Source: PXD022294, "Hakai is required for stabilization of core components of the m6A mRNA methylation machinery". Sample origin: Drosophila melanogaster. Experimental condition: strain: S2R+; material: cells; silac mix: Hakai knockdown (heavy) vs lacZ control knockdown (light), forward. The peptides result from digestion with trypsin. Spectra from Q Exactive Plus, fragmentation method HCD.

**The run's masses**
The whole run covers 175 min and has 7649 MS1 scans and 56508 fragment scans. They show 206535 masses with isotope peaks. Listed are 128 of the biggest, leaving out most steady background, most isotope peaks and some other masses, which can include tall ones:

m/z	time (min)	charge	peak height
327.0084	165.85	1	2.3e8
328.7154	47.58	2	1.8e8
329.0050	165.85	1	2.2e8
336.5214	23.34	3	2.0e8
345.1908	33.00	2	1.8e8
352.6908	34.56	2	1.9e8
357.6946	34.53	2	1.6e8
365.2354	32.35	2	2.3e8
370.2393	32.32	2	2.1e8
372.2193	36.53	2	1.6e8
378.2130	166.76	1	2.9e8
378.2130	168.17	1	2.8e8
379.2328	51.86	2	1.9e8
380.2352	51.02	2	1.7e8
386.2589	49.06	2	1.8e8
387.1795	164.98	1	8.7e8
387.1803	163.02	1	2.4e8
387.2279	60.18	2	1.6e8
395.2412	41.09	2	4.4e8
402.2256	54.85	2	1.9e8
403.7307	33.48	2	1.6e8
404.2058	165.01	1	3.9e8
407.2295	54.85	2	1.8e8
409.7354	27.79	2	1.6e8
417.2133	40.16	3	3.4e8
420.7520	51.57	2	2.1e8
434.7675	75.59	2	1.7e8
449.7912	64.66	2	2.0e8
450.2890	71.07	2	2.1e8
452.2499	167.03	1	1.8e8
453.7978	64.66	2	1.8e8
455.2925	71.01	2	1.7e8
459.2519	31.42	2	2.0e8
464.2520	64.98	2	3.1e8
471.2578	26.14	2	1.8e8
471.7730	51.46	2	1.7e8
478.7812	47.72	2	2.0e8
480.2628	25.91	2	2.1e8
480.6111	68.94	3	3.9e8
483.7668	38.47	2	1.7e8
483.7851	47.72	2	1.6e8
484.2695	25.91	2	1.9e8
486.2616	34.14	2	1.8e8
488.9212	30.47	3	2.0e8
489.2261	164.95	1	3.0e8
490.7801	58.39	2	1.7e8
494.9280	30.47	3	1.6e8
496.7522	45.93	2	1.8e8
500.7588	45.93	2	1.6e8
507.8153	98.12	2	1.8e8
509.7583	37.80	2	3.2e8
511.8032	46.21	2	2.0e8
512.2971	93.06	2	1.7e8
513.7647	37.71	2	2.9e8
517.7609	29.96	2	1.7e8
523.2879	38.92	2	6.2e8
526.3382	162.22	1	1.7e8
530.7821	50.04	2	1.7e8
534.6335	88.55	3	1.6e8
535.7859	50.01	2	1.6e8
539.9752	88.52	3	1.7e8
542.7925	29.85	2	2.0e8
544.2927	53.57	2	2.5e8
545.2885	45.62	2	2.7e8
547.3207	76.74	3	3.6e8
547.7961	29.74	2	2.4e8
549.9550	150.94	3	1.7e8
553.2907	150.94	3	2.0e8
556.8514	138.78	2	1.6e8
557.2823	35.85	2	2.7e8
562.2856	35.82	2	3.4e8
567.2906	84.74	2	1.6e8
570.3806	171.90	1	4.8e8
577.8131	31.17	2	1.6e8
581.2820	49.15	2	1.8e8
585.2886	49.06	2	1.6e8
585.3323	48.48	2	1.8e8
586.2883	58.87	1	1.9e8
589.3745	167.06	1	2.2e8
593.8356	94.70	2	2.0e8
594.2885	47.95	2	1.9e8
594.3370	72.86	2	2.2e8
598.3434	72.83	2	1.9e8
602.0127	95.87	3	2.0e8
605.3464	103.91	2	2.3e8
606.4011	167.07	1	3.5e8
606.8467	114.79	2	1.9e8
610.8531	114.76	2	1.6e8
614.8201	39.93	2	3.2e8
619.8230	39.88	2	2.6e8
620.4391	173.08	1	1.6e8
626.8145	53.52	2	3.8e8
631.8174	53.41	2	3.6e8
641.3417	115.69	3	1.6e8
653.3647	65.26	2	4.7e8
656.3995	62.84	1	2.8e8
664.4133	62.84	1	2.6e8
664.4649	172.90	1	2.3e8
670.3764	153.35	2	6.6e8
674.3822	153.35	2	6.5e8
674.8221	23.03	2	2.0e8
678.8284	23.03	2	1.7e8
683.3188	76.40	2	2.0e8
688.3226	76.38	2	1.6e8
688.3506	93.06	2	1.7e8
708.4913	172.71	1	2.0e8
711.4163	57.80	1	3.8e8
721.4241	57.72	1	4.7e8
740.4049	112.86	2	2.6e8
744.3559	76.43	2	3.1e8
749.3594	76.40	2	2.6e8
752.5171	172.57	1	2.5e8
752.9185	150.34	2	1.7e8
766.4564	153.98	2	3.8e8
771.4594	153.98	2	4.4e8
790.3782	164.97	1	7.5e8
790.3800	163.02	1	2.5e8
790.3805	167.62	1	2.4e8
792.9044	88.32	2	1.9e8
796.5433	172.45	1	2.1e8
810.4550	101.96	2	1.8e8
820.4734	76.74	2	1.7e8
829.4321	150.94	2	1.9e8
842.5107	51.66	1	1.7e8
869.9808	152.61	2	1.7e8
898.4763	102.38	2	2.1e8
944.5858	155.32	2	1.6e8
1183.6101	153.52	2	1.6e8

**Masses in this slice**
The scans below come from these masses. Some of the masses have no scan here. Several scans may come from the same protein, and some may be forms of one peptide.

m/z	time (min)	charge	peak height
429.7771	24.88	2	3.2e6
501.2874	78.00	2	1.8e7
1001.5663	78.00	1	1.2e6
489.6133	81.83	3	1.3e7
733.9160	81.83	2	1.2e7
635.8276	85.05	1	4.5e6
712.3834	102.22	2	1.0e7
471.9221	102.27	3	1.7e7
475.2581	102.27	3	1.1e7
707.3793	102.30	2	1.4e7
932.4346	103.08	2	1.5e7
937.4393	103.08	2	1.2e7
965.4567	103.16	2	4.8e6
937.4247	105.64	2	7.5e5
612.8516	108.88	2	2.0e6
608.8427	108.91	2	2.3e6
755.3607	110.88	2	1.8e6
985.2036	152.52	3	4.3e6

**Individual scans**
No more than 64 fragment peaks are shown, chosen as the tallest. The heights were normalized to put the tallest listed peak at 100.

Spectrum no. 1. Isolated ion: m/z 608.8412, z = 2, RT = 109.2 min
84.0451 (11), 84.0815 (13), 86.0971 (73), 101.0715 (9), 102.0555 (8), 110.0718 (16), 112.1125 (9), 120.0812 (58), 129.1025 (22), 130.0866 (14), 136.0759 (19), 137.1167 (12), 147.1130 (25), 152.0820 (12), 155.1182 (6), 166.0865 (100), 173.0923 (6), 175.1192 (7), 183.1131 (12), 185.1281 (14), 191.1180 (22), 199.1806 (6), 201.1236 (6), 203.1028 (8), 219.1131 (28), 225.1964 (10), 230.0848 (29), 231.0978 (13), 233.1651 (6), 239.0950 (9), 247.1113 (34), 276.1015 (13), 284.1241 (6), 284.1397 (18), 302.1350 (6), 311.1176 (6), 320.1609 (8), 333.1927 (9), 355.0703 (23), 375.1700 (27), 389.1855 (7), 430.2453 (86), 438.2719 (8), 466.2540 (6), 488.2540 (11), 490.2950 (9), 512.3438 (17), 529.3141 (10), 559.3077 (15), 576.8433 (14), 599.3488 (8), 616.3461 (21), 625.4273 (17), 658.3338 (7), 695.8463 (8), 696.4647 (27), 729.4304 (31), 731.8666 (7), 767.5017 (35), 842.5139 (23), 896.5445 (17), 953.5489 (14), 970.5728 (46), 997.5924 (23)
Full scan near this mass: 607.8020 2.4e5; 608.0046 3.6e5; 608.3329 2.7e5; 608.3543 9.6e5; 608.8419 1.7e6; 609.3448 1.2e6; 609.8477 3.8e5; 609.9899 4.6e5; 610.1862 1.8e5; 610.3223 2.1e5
Best match: VM[Oxidation]QLLSVPWK [almost certain]
Protein: Phenylalanine--tRNA ligase beta subunit (beta-PheRS, Q9VCA5)
Fragment assignments: Imm-Q-NH3 at 84.05, Imm-K-NH3 at 84.08, Imm-L/I at 86.10, Imm-Q at 101.07, y1-H2O at 129.10, y1-NH3 at 130.09, y1 at 147.11, b2-CH4SO at 183.11, b2 at 247.11, y2 at 333.19, b3 at 375.17, int(M[Oxidation]QL) at 389.19, y3 at 430.25, b4 at 488.25, y4 at 529.31, y9^2+ at 559.31, parent-CH4SO^2+ at 576.84, y5 at 616.35, y6 at 729.43, y7 at 842.51, y8-NH3 at 953.55, y8 at 970.57

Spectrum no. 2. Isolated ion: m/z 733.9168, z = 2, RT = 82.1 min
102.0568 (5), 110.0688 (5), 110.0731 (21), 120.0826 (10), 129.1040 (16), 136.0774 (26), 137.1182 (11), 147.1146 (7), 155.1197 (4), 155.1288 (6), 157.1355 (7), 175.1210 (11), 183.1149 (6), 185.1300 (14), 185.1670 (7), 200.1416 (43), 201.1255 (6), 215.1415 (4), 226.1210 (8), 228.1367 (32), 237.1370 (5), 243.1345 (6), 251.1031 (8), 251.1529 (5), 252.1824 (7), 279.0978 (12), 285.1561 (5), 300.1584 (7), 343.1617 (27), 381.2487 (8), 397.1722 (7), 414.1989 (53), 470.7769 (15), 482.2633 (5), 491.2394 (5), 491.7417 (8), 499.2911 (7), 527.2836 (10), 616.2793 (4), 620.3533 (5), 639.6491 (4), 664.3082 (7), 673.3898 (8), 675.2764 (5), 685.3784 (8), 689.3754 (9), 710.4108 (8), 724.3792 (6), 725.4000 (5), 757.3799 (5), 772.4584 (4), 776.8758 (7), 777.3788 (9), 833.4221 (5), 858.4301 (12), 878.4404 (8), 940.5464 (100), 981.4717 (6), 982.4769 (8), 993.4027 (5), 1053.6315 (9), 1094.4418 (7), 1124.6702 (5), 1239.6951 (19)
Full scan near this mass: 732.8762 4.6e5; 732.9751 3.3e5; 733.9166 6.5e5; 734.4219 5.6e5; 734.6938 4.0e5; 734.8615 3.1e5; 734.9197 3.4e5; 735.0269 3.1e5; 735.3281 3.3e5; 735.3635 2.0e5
Best match: NIDALPAVHIGNPK[Label:13C(6)15N(2)] [almost certain]
Protein: Phenylalanine--tRNA ligase beta subunit (beta-PheRS, Q9VCA5)
Fragment assignments: Imm-H at 110.07, y1-H2O at 137.12, y1 at 155.13, int(AL-CO) at 157.14, int(AL) at 185.13, a2 at 200.14, b2 at 228.14, int(VH) at 237.14, int(HI) at 251.15, y2 at 252.18, int(IGN) at 285.16, int(IDA) at 300.16, b3 at 343.16, int(LPAV) at 381.25, b4-NH3 at 397.17, b4 at 414.20, y9^2+ at 470.78, a5 at 499.29, b5 at 527.28, y12^2+ at 620.35, y6 at 673.39, parent-NH3^2+ at 725.40, y7 at 772.46, y9 at 940.55, y10 at 1053.63, y11 at 1124.67, y12 at 1239.70

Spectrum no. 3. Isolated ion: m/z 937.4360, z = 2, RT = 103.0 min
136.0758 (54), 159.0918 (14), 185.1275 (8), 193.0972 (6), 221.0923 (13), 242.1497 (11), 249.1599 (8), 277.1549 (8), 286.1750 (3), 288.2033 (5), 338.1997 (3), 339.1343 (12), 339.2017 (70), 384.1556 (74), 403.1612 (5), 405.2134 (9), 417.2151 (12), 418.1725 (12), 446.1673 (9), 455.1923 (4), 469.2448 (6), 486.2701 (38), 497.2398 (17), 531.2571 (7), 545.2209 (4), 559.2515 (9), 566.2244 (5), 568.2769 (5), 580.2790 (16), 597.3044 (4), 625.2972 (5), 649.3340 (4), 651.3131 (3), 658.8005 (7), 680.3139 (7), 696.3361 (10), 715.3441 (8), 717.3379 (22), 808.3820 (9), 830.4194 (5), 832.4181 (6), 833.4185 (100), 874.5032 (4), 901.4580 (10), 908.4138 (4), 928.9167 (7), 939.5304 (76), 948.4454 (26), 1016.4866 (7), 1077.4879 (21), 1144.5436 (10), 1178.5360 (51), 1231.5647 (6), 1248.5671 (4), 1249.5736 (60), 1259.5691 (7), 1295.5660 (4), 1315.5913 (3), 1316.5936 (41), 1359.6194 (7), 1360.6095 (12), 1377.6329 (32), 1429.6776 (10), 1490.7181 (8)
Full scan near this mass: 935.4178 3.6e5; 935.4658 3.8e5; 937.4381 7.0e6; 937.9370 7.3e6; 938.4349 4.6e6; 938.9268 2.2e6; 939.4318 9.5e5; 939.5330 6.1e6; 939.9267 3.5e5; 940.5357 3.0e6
Best match: GYYLQATEDPSYFPGR[Label:13C(6)15N(4)] [almost certain]
Protein: Phenylalanine--tRNA ligase beta subunit (beta-PheRS, Q9VCA5)
Fragment assignments: Imm-Y at 136.08, y1 at 185.13, a2 at 193.10, b2 at 221.09, y2 at 242.15, int(YL-CO) at 249.16, int(YL) at 277.15, y3 at 339.20, b3 at 384.16, int(YLQ) at 405.21, y4-NH3 at 469.24, y4 at 486.27, b4 at 497.24, int(YYLQ) at 568.28, a5 at 597.30, b5 at 625.30, y5 at 649.33, y12-H2O^2+ at 680.31, b6 at 696.34, y7 at 833.42, b8-H2O at 908.41, parent-NH3^2+ at 928.92, y8 at 948.45, y9 at 1077.49, y10 at 1178.54, y11-H2O at 1231.56, y11 at 1249.57, y12-H2O at 1359.62, y12-NH3 at 1360.61, y12 at 1377.63, y13 at 1490.72

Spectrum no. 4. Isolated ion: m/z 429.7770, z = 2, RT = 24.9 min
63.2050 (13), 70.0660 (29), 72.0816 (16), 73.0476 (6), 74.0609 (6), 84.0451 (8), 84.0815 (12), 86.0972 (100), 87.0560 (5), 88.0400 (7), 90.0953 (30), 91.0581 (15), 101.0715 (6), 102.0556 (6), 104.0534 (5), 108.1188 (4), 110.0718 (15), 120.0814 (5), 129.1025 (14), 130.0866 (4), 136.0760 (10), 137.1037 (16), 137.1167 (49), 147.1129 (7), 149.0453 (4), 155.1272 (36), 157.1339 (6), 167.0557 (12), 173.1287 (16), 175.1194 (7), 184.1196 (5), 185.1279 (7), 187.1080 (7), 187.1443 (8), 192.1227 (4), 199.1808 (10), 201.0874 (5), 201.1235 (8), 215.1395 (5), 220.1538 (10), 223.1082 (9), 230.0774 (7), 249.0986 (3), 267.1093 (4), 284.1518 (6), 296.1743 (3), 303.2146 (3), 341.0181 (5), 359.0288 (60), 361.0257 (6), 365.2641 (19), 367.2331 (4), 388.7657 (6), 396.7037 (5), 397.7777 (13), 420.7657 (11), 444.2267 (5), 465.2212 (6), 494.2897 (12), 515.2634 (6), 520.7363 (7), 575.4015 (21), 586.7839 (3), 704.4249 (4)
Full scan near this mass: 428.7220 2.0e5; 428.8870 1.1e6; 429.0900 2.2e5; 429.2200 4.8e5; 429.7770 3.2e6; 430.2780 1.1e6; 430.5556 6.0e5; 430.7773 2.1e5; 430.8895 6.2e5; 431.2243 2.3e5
Best match: K[Label:13C(6)15N(2)]M[Oxidation]PLPLK[Label:13C(6)15N(2)] [highly likely]
Protein: Phenylalanine--tRNA ligase beta subunit (beta-PheRS, Q9VCA5)
Fragment assignments: Imm-P at 70.07, Imm-L/I at 86.10, Imm-M at 104.05, y1-H2O at 137.12, y1 at 155.13, b2-CH4SO at 220.15, b2 at 284.15, b5^2+ at 296.17, y3 at 365.26, parent-CH4SO^2+ at 397.78, b4 at 494.29, y5 at 575.40, b6 at 704.42

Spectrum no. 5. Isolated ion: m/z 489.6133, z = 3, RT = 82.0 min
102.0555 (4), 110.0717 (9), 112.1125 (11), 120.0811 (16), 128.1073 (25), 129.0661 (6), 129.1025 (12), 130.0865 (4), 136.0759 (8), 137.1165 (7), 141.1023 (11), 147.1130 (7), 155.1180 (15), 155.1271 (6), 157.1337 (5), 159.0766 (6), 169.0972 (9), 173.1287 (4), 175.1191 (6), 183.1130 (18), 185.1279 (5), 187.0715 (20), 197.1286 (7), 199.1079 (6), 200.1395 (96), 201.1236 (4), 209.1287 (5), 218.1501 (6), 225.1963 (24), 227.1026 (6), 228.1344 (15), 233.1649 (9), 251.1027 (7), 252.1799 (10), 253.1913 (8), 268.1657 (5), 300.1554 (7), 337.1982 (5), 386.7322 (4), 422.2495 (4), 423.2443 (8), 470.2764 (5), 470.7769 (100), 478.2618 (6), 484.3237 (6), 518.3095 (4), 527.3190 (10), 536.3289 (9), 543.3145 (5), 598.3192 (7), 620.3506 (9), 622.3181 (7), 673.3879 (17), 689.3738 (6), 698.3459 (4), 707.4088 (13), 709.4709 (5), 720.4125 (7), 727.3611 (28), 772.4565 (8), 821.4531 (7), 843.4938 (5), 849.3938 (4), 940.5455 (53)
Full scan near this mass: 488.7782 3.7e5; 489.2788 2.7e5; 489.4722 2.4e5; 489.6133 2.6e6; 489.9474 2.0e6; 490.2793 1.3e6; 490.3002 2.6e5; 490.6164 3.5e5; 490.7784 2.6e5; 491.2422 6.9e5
The same neutral mass as scan 2, at another charge and at about the same time. Shared peaks include that scan's b2, y1, y2, y6, y7, y9, y9^2+ and y12^2+.
Best match: NIDALPAVHIGNPK[Label:13C(6)15N(2)] [almost certain]
Protein: Phenylalanine--tRNA ligase beta subunit (beta-PheRS, Q9VCA5)
Fragment assignments: Imm-H at 110.07, y1-H2O at 137.12, int(PA-CO) at 141.10, y1 at 155.13, int(AL-CO) at 157.13, int(DA-CO) at 159.08, int(PA) at 169.10, int(AL) at 185.13, int(DA) at 187.07, a2 at 200.14, b2 at 228.13, y2 at 252.18, int(PAV) at 268.17, int(IDA) at 300.16, y6^2+ at 337.20, y7^2+ at 386.73, y8^2+ at 422.25, y4 at 423.24, y9^2+ at 470.78, int(PAVHI) at 518.31, y10^2+ at 527.32, y5 at 536.33, y12^2+ at 620.35, y6 at 673.39, y7 at 772.46, y8 at 843.49, y9 at 940.55

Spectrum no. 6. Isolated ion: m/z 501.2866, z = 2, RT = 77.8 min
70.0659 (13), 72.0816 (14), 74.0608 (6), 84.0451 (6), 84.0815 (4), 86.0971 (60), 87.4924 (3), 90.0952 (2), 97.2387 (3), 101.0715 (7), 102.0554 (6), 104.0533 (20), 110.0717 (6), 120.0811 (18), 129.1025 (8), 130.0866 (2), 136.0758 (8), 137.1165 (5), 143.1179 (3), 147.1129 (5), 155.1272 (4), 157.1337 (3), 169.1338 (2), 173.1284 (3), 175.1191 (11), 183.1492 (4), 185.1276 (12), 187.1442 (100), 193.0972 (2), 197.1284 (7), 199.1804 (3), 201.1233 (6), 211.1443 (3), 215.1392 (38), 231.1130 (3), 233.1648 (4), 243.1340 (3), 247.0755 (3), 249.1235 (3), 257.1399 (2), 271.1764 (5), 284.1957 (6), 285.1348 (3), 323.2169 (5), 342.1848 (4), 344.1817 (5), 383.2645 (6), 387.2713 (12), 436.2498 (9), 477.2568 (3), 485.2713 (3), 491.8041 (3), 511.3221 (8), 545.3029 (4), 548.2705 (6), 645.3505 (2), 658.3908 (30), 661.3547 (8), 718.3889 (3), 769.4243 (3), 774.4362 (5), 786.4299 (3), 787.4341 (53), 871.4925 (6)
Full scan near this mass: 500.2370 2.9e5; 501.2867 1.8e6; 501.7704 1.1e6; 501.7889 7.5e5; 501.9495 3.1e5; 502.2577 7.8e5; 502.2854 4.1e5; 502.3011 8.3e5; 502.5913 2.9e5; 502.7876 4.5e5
Best match: TLEFQVVR[Label:13C(6)15N(4)] [almost certain]
Protein: Phenylalanine--tRNA ligase beta subunit (beta-PheRS, Q9VCA5)
Fragment assignments: Imm-V at 72.08, a1 at 74.06, Imm-E-H2O at 84.05, Imm-L/I at 86.10, Imm-Q at 101.07, Imm-E at 102.06, Imm-F at 120.08, y1 at 185.13, a2 at 187.14, b2-H2O at 197.13, b2 at 215.14, int(LE) at 243.13, y2 at 284.20, b3 at 344.18, y3 at 383.26, y4 at 511.32, y5 at 658.39, y6-H2O at 769.42, y6 at 787.43

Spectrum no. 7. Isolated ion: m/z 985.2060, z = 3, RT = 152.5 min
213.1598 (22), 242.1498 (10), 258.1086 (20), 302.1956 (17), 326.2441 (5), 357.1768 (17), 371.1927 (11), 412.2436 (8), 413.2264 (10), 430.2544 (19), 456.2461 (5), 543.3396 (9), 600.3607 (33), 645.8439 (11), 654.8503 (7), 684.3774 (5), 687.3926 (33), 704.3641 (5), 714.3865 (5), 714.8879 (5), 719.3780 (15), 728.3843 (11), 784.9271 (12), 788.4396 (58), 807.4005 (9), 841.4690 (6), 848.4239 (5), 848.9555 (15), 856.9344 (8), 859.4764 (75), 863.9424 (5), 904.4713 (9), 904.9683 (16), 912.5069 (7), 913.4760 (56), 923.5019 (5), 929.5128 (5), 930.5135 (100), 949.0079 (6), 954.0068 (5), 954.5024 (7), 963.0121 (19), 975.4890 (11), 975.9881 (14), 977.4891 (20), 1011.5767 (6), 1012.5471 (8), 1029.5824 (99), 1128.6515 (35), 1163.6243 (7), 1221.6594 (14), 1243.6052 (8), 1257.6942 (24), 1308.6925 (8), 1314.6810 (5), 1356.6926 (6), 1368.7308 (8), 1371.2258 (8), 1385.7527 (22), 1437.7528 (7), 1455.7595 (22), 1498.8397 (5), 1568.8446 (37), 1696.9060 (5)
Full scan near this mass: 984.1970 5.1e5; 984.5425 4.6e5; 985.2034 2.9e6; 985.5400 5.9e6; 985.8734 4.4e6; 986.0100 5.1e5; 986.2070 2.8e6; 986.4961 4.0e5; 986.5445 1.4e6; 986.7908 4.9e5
Best match: not identified

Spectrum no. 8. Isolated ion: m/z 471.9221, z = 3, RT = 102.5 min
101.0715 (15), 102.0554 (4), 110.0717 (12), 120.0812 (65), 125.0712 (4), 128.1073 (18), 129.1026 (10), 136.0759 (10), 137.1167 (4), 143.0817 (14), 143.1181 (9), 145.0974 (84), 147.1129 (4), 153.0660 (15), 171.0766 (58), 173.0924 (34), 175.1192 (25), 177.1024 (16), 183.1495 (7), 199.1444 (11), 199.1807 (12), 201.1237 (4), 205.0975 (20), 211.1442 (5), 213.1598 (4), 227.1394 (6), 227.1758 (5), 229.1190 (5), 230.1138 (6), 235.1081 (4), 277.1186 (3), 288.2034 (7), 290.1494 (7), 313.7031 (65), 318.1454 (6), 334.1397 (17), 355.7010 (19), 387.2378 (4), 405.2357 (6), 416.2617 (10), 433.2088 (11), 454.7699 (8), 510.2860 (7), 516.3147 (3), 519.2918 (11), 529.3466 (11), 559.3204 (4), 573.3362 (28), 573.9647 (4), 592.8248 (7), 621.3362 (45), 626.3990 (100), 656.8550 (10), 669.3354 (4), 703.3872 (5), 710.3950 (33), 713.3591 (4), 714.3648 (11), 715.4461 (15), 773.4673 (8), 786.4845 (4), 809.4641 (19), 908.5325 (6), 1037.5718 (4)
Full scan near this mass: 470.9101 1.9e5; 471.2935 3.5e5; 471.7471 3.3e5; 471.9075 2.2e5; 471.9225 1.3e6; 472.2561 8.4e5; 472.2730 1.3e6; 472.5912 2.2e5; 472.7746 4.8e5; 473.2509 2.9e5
Best match: TAGFEVVHGLLDR [almost certain]
Protein: Phenylalanine--tRNA ligase beta subunit (beta-PheRS, Q9VCA5)
Fragment assignments: Imm-E at 102.06, Imm-H at 110.07, Imm-F at 120.08, a2 at 145.10, b2 at 173.09, y1 at 175.12, int(GF-CO) at 177.10, int(VV) at 199.14, int(LL-CO) at 199.18, int(EV-CO) at 201.12, int(GF) at 205.10, int(LL) at 227.18, int(EV) at 229.12, b3 at 230.11, int(FE) at 277.12, y2 at 290.15, int(GFE) at 334.14, y6^2+ at 355.70, y7^2+ at 405.24, int(GFEV) at 433.21, y8^2+ at 454.77, y9-H2O^2+ at 510.29, y4 at 516.31, y9^2+ at 519.29, y5 at 573.34, y10^2+ at 592.82, y11^2+ at 621.34, y12^2+ at 656.86, y6 at 710.40, y7 at 809.46, y8 at 908.53, y9 at 1037.57

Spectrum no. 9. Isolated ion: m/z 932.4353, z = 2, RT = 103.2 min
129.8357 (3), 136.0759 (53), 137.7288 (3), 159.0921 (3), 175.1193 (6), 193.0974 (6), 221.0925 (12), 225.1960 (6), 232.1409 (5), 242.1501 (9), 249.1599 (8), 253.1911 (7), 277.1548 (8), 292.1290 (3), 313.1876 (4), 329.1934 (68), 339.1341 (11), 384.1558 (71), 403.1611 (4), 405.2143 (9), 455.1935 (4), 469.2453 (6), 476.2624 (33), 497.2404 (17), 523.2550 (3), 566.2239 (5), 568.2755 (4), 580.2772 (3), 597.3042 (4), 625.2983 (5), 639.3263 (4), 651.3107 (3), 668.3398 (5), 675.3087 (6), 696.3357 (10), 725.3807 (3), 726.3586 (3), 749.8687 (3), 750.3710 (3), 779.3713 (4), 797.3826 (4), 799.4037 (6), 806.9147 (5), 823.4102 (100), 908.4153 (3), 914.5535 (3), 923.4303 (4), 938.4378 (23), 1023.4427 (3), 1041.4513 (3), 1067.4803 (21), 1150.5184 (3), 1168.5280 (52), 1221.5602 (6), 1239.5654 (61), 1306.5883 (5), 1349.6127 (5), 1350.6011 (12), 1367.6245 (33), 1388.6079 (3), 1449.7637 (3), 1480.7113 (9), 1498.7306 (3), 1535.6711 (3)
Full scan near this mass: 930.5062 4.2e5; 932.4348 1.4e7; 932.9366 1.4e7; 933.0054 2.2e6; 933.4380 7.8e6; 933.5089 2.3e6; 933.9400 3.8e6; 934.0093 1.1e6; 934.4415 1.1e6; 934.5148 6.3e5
Against scan 3, this peptide measures about 10.00 Da lighter. Recurring here: scan 3's b2, b3, b4, b5 and b6. Moved by the same mass: that scan's y2 to 232.14, y3 to 329.19, y4 to 476.26, y5 to 639.33, y7 to 823.41.
Best match: GYYLQATEDPSYFPGR [almost certain]
Protein: Phenylalanine--tRNA ligase beta subunit (beta-PheRS, Q9VCA5)
Fragment assignments: Imm-Y at 136.08, y1 at 175.12, a2 at 193.10, b2 at 221.09, y2 at 232.14, int(LQ) at 242.15, int(YL-CO) at 249.16, int(YL) at 277.15, int(LQA) at 313.19, y3 at 329.19, b3 at 384.16, int(YLQ) at 405.21, a4 at 469.25, y4 at 476.26, b4 at 497.24, int(YYLQ) at 568.28, a5 at 597.30, b5 at 625.30, y5 at 639.33, a6 at 668.34, y12-H2O^2+ at 675.31, b6 at 696.34, y6 at 726.36, b7-H2O at 779.37, b7 at 797.38, y7 at 823.41, b8-H2O at 908.42, parent-H2O^2+ at 923.43, y8 at 938.44, b9-H2O at 1023.44, b9 at 1041.45, y9 at 1067.48, y10-H2O at 1150.52, y10 at 1168.53, y11-H2O at 1221.56, y11 at 1239.57, y12-H2O at 1349.61, y12-NH3 at 1350.60, y12 at 1367.62, b12 at 1388.61, y13 at 1480.71, b13 at 1535.67

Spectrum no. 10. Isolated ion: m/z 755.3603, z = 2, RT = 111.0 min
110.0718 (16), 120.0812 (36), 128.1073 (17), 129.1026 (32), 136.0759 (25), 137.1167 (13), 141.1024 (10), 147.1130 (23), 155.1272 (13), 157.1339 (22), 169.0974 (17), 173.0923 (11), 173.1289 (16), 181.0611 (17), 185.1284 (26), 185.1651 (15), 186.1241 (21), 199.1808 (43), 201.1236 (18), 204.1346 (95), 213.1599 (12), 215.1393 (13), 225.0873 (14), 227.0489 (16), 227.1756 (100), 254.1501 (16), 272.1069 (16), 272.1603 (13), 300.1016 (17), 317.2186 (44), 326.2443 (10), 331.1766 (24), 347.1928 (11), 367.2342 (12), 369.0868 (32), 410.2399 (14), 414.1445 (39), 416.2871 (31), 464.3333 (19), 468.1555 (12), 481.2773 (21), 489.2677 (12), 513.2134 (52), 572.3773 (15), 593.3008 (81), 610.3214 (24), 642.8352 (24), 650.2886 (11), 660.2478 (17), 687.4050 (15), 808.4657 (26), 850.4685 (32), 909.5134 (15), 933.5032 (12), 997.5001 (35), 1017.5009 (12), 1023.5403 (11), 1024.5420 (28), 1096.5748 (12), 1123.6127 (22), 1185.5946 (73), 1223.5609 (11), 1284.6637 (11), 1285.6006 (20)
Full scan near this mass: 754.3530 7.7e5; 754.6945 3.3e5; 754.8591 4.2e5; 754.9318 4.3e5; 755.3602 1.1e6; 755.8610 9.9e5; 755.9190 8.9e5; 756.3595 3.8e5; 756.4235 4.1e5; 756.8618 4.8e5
Best match: C[Nethylmaleimide]ANVM[Oxidation]YDGVVIGK [almost certain]
Protein: Phenylalanine--tRNA ligase beta subunit (beta-PheRS, Q9VCA5)
Fragment assignments: y1-H2O at 129.10, Imm-Y at 136.08, y1 at 147.11, y2-H2O at 186.12, y2 at 204.13, a2 at 272.11, b2 at 300.10, y3 at 317.22, b3 at 414.14, y4 at 416.29, b4 at 513.21, y6 at 572.38, b5 at 660.25, y7 at 687.41, y8 at 850.47, y9-CH4SO at 933.50, y9 at 997.50, y10 at 1096.57
Probably mixed in: LIVPASQC[Nethylmaleimide]GSLIGK [z=2] - b2 at 227.18, b3 at 326.24, y9 at 1017.50, y11 at 1185.59, y12 at 1284.66

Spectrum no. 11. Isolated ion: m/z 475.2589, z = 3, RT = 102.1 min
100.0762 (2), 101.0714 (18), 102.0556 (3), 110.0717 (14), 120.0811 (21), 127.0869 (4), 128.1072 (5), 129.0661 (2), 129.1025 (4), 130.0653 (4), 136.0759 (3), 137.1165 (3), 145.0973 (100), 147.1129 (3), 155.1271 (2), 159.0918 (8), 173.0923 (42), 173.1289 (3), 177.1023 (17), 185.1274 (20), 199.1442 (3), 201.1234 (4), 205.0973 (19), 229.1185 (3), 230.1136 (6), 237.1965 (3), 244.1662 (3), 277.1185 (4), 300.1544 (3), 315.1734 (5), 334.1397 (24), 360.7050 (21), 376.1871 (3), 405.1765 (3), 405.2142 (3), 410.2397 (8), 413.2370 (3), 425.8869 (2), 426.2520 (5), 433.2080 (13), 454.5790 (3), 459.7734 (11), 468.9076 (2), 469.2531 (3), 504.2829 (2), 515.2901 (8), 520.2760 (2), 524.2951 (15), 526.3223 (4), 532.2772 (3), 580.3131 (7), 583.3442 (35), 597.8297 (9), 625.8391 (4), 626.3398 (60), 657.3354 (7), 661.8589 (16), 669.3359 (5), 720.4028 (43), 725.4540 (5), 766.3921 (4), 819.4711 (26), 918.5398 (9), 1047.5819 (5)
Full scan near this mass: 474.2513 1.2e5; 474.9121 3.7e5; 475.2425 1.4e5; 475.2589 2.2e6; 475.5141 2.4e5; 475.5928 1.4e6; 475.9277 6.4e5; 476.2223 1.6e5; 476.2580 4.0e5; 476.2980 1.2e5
Compared with scan 8, this peptide measures about 10.01 Da heavier. The peaks in common include scan 8's b2 and b3. Moved by the same mass: scan 8's y1 to 185.13, y2 to 300.15, y4 to 526.32, y5 to 583.34, y6 to 720.40.
Best match: TAGFEVVHGLLDR[Label:13C(6)15N(4)] [almost certain]
Protein: Phenylalanine--tRNA ligase beta subunit (beta-PheRS, Q9VCA5)
Fragment assignments: int(AG-CO) at 101.07, Imm-E at 102.06, Imm-H at 110.07, Imm-F at 120.08, int(AG) at 129.07, a2 at 145.10, b2 at 173.09, int(GF-CO) at 177.10, y1 at 185.13, int(VV) at 199.14, int(EV-CO) at 201.12, int(GF) at 205.10, int(EV) at 229.12, b3 at 230.11, int(FE) at 277.12, y2 at 300.15, int(GFE) at 334.14, y6^2+ at 360.71, int(FEV) at 376.19, int(AGFE) at 405.18, y7^2+ at 410.24, y3 at 413.24, int(GFEV) at 433.21, y8^2+ at 459.77, parent-H2O^3+ at 469.25, y9-H2O^2+ at 515.29, y9^2+ at 524.30, y4 at 526.32, y5 at 583.34, y10^2+ at 597.83, y11^2+ at 626.34, y12^2+ at 661.86, y6 at 720.40, y7 at 819.47, y8 at 918.54, y9 at 1047.58

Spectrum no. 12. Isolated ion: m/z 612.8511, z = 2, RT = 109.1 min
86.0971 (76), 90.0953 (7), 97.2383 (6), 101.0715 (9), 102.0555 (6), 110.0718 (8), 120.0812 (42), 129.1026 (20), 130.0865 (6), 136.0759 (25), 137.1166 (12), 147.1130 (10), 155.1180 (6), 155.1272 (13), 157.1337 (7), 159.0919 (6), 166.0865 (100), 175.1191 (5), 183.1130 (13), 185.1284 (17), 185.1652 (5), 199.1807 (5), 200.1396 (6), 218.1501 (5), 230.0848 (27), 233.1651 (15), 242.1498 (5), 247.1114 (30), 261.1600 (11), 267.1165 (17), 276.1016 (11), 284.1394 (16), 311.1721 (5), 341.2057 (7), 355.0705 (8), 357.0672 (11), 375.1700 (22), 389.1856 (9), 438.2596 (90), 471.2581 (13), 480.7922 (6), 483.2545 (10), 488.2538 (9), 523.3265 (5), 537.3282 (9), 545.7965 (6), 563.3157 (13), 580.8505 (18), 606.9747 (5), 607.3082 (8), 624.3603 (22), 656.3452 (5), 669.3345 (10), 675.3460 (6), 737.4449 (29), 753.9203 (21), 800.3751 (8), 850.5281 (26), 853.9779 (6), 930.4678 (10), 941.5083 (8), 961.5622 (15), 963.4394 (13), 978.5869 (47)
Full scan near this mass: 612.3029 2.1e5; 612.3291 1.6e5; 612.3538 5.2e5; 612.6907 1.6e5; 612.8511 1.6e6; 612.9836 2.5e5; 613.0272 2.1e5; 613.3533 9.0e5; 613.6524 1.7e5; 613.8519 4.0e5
Relative to scan 1, this peptide measures about 8.02 Da heavier. Recurring here: that scan's b2, b3 and b4. Moved by the same mass: that scan's y1 to 155.13, y2 to 341.21, y3 to 438.26, y4 to 537.33, y5 to 624.36.
Best match: VM[Oxidation]QLLSVPWK[Label:13C(6)15N(2)] [almost certain]
Protein: Phenylalanine--tRNA ligase beta subunit (beta-PheRS, Q9VCA5)
Fragment assignments: Imm-L/I at 86.10, Imm-Q at 101.07, y1-H2O at 137.12, y1 at 155.13, Imm-W at 159.09, b2-CH4SO at 183.11, int(QL) at 242.15, b2 at 247.11, int(M[Oxidation]Q) at 276.10, int(PW) at 284.14, b3-CH4SO at 311.17, y2 at 341.21, b3 at 375.17, int(M[Oxidation]QL) at 389.19, y3 at 438.26, y8-H2O^2+ at 480.79, b4 at 488.25, y4 at 537.33, y9^2+ at 563.32, parent-CH4SO^2+ at 580.85, y5 at 624.36, y6 at 737.44, y7 at 850.53, y8-NH3 at 961.56, y8 at 978.59

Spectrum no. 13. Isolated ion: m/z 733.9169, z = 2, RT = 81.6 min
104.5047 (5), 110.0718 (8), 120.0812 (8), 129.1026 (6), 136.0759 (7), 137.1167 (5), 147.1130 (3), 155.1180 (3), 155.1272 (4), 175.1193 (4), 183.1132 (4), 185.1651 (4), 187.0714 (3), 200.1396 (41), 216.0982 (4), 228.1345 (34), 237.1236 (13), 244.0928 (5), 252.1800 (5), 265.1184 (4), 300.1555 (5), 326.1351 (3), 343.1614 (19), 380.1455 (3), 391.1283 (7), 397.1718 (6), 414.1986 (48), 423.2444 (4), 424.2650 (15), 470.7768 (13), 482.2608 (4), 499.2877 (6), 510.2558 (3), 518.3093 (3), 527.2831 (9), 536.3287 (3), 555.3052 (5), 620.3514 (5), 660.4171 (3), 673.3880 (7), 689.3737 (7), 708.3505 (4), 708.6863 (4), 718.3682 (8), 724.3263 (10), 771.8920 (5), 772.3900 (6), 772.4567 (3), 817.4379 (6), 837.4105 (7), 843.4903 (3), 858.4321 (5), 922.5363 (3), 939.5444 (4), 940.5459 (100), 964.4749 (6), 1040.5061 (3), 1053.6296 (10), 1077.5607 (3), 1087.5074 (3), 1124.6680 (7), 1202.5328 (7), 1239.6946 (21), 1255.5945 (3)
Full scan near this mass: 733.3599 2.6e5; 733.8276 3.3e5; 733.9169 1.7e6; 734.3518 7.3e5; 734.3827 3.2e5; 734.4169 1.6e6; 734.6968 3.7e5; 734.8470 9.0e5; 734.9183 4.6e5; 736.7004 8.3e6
Same precursor as scan 2 and at about the same time. Shared peaks include that scan's y6, y7, y9, y9^2+, y10, y11, y12 and y12^2+.
Best match: NIDALPAVHIGNPK[Label:13C(6)15N(2)] [almost certain]
Protein: Phenylalanine--tRNA ligase beta subunit (beta-PheRS, Q9VCA5)
Fragment assignments: Imm-H at 110.07, y1-H2O at 137.12, y1 at 155.13, int(DA) at 187.07, a2 at 200.14, b2 at 228.13, y2 at 252.18, int(IDA) at 300.16, b3-NH3 at 326.14, b3 at 343.16, b4-NH3 at 397.17, b4 at 414.20, y4 at 423.24, y9^2+ at 470.78, a5 at 499.29, b5-NH3 at 510.26, int(PAVHI) at 518.31, b5 at 527.28, y5 at 536.33, y12^2+ at 620.35, y6 at 673.39, y7 at 772.46, y8 at 843.49, y9 at 940.55, y10 at 1053.63, y11 at 1124.67, y12 at 1239.69

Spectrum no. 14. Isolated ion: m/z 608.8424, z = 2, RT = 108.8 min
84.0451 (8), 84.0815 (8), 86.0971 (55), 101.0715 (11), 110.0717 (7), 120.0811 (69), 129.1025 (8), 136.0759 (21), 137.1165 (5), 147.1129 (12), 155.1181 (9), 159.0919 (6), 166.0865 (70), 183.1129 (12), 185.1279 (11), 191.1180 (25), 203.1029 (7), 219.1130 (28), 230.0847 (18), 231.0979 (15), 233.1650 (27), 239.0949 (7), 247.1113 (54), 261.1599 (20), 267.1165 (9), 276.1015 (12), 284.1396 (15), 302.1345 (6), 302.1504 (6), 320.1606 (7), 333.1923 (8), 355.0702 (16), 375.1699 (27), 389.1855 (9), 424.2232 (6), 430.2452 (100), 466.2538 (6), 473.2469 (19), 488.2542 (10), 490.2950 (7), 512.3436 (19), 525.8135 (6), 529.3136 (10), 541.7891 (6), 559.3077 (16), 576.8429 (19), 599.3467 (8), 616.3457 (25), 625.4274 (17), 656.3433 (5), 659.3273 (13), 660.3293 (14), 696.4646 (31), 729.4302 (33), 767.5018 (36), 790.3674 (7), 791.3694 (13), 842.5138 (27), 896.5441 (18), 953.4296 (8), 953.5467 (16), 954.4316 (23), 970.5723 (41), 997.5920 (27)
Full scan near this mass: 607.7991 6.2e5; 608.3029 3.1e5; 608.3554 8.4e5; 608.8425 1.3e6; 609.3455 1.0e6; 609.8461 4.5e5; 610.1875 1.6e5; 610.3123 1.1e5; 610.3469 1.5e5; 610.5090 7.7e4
The same precursor as scan 1 and at about the same time. Shared peaks include that scan's y2, y3, y4, y5, y6, y7, y8 and y9^2+.
Best match: VM[Oxidation]QLLSVPWK [almost certain]
Protein: Phenylalanine--tRNA ligase beta subunit (beta-PheRS, Q9VCA5)
Fragment assignments: Imm-Q-NH3 at 84.05, Imm-K-NH3 at 84.08, Imm-L/I at 86.10, Imm-Q at 101.07, y1-H2O at 129.10, y1 at 147.11, Imm-W at 159.09, b2-CH4SO at 183.11, b2 at 247.11, y2 at 333.19, b3 at 375.17, int(M[Oxidation]QL) at 389.19, y3 at 430.25, b4 at 488.25, y4 at 529.31, y9^2+ at 559.31, parent-CH4SO^2+ at 576.84, y5 at 616.35, y6 at 729.43, y7 at 842.51, y8-NH3 at 953.55, y8 at 970.57

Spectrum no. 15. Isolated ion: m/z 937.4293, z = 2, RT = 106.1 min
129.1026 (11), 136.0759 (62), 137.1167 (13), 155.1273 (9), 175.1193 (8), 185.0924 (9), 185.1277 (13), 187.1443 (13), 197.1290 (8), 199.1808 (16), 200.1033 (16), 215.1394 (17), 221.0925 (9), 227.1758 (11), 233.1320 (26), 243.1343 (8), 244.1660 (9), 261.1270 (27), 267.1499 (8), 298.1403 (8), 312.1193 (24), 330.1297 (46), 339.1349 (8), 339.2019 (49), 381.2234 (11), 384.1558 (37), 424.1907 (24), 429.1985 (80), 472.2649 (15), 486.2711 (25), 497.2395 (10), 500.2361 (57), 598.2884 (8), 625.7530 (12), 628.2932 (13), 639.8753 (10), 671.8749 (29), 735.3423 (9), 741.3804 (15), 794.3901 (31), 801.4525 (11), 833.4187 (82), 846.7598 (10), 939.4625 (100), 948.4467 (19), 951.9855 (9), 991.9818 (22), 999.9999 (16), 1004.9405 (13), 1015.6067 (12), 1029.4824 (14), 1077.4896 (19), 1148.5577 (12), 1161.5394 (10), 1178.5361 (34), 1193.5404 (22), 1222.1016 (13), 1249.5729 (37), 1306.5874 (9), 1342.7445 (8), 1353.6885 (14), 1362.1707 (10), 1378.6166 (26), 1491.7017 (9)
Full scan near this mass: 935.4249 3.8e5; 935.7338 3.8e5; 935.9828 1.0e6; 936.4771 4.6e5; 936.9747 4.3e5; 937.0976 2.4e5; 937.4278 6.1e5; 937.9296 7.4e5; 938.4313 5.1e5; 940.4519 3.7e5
Same precursor as scan 3, but 3 min later. Shared peaks include scan 3's y1, y3, y4, y7, y8, y9, y10 and y11.
Best match: GYYLQATEDPSYFPGR[Label:13C(6)15N(4)] [highly likely]
Protein: Phenylalanine--tRNA ligase beta subunit (beta-PheRS, Q9VCA5)
Fragment assignments: Imm-Y at 136.08, y1 at 185.13, b2 at 221.09, y3 at 339.20, b3 at 384.16, y4 at 486.27, b4 at 497.24, y7 at 833.42, y8 at 948.45, y9 at 1077.49, y10 at 1178.54, y11 at 1249.57

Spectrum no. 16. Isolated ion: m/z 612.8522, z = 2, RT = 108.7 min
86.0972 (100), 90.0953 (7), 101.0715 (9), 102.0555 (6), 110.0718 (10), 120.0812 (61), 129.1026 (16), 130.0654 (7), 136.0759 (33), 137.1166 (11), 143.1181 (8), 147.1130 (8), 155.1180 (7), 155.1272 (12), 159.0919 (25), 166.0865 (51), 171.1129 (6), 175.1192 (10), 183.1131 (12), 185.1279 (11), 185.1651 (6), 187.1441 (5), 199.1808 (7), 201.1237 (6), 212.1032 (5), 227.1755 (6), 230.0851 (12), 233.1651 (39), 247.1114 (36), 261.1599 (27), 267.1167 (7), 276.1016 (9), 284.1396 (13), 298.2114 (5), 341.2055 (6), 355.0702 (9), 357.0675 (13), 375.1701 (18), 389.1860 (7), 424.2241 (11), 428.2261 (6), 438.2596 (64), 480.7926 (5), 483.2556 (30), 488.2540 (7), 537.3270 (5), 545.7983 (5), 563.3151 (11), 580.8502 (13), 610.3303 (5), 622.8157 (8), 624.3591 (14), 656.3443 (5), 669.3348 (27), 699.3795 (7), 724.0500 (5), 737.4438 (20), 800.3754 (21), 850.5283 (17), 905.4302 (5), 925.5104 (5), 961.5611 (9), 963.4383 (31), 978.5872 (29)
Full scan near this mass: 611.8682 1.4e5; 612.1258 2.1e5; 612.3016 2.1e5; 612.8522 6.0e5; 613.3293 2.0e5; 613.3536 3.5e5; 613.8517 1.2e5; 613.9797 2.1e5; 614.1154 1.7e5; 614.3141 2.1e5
The same precursor as scan 12 and at about the same time. Recurring here: that scan's y2, y3, y4, y5, y6, y7, y8 and y9^2+.
Best match: VM[Oxidation]QLLSVPWK[Label:13C(6)15N(2)] [almost certain]
Protein: Phenylalanine--tRNA ligase beta subunit (beta-PheRS, Q9VCA5)
Fragment assignments: Imm-L/I at 86.10, Imm-Q at 101.07, y1-H2O at 137.12, y1 at 155.13, Imm-W at 159.09, b2-CH4SO at 183.11, b2 at 247.11, y2 at 341.21, b3 at 375.17, int(M[Oxidation]QL) at 389.19, y3 at 438.26, y8-H2O^2+ at 480.79, b4 at 488.25, y4 at 537.33, y9^2+ at 563.32, parent-CH4SO^2+ at 580.85, y5 at 624.36, y6 at 737.44, y7 at 850.53, y8-NH3 at 961.56, y8 at 978.59

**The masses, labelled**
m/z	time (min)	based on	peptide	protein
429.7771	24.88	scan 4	K[Label:13C(6)15N(2)]M[Oxidation]PLPLK[Label:13C(6)15N(2)]	beta-PheRS
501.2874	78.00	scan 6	TLEFQVVR[Label:13C(6)15N(4)]	beta-PheRS
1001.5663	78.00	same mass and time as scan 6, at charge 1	TLEFQVVR[Label:13C(6)15N(4)]	beta-PheRS
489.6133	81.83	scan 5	NIDALPAVHIGNPK[Label:13C(6)15N(2)]	beta-PheRS
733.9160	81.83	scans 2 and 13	NIDALPAVHIGNPK[Label:13C(6)15N(2)]	beta-PheRS
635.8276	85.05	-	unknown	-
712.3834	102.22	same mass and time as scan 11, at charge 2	TAGFEVVHGLLDR[Label:13C(6)15N(4)]	beta-PheRS
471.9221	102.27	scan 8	TAGFEVVHGLLDR	beta-PheRS
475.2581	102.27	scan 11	TAGFEVVHGLLDR[Label:13C(6)15N(4)]	beta-PheRS
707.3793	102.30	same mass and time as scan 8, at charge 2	TAGFEVVHGLLDR	beta-PheRS
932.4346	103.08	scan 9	GYYLQATEDPSYFPGR	beta-PheRS
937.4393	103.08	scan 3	GYYLQATEDPSYFPGR[Label:13C(6)15N(4)]	beta-PheRS
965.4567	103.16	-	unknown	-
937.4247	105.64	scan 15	GYYLQATEDPSYFPGR[Label:13C(6)15N(4)]	beta-PheRS
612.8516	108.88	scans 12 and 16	VM[Oxidation]QLLSVPWK[Label:13C(6)15N(2)]	beta-PheRS
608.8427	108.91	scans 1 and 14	VM[Oxidation]QLLSVPWK	beta-PheRS
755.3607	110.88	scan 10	C[Nethylmaleimide]ANVM[Oxidation]YDGVVIGK	beta-PheRS
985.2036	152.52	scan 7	unknown	-

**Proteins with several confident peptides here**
- Scans 1, 2, 3, 4, 5, 6, 8, 9, 10, 11, 12, 13, 14, 15 and 16: 7 peptides of Phenylalanine--tRNA ligase beta subunit (beta-PheRS, Q9VCA5). These scans cover residues 428-449, 465-471, 503-525 and 532-560 of its 589 residues.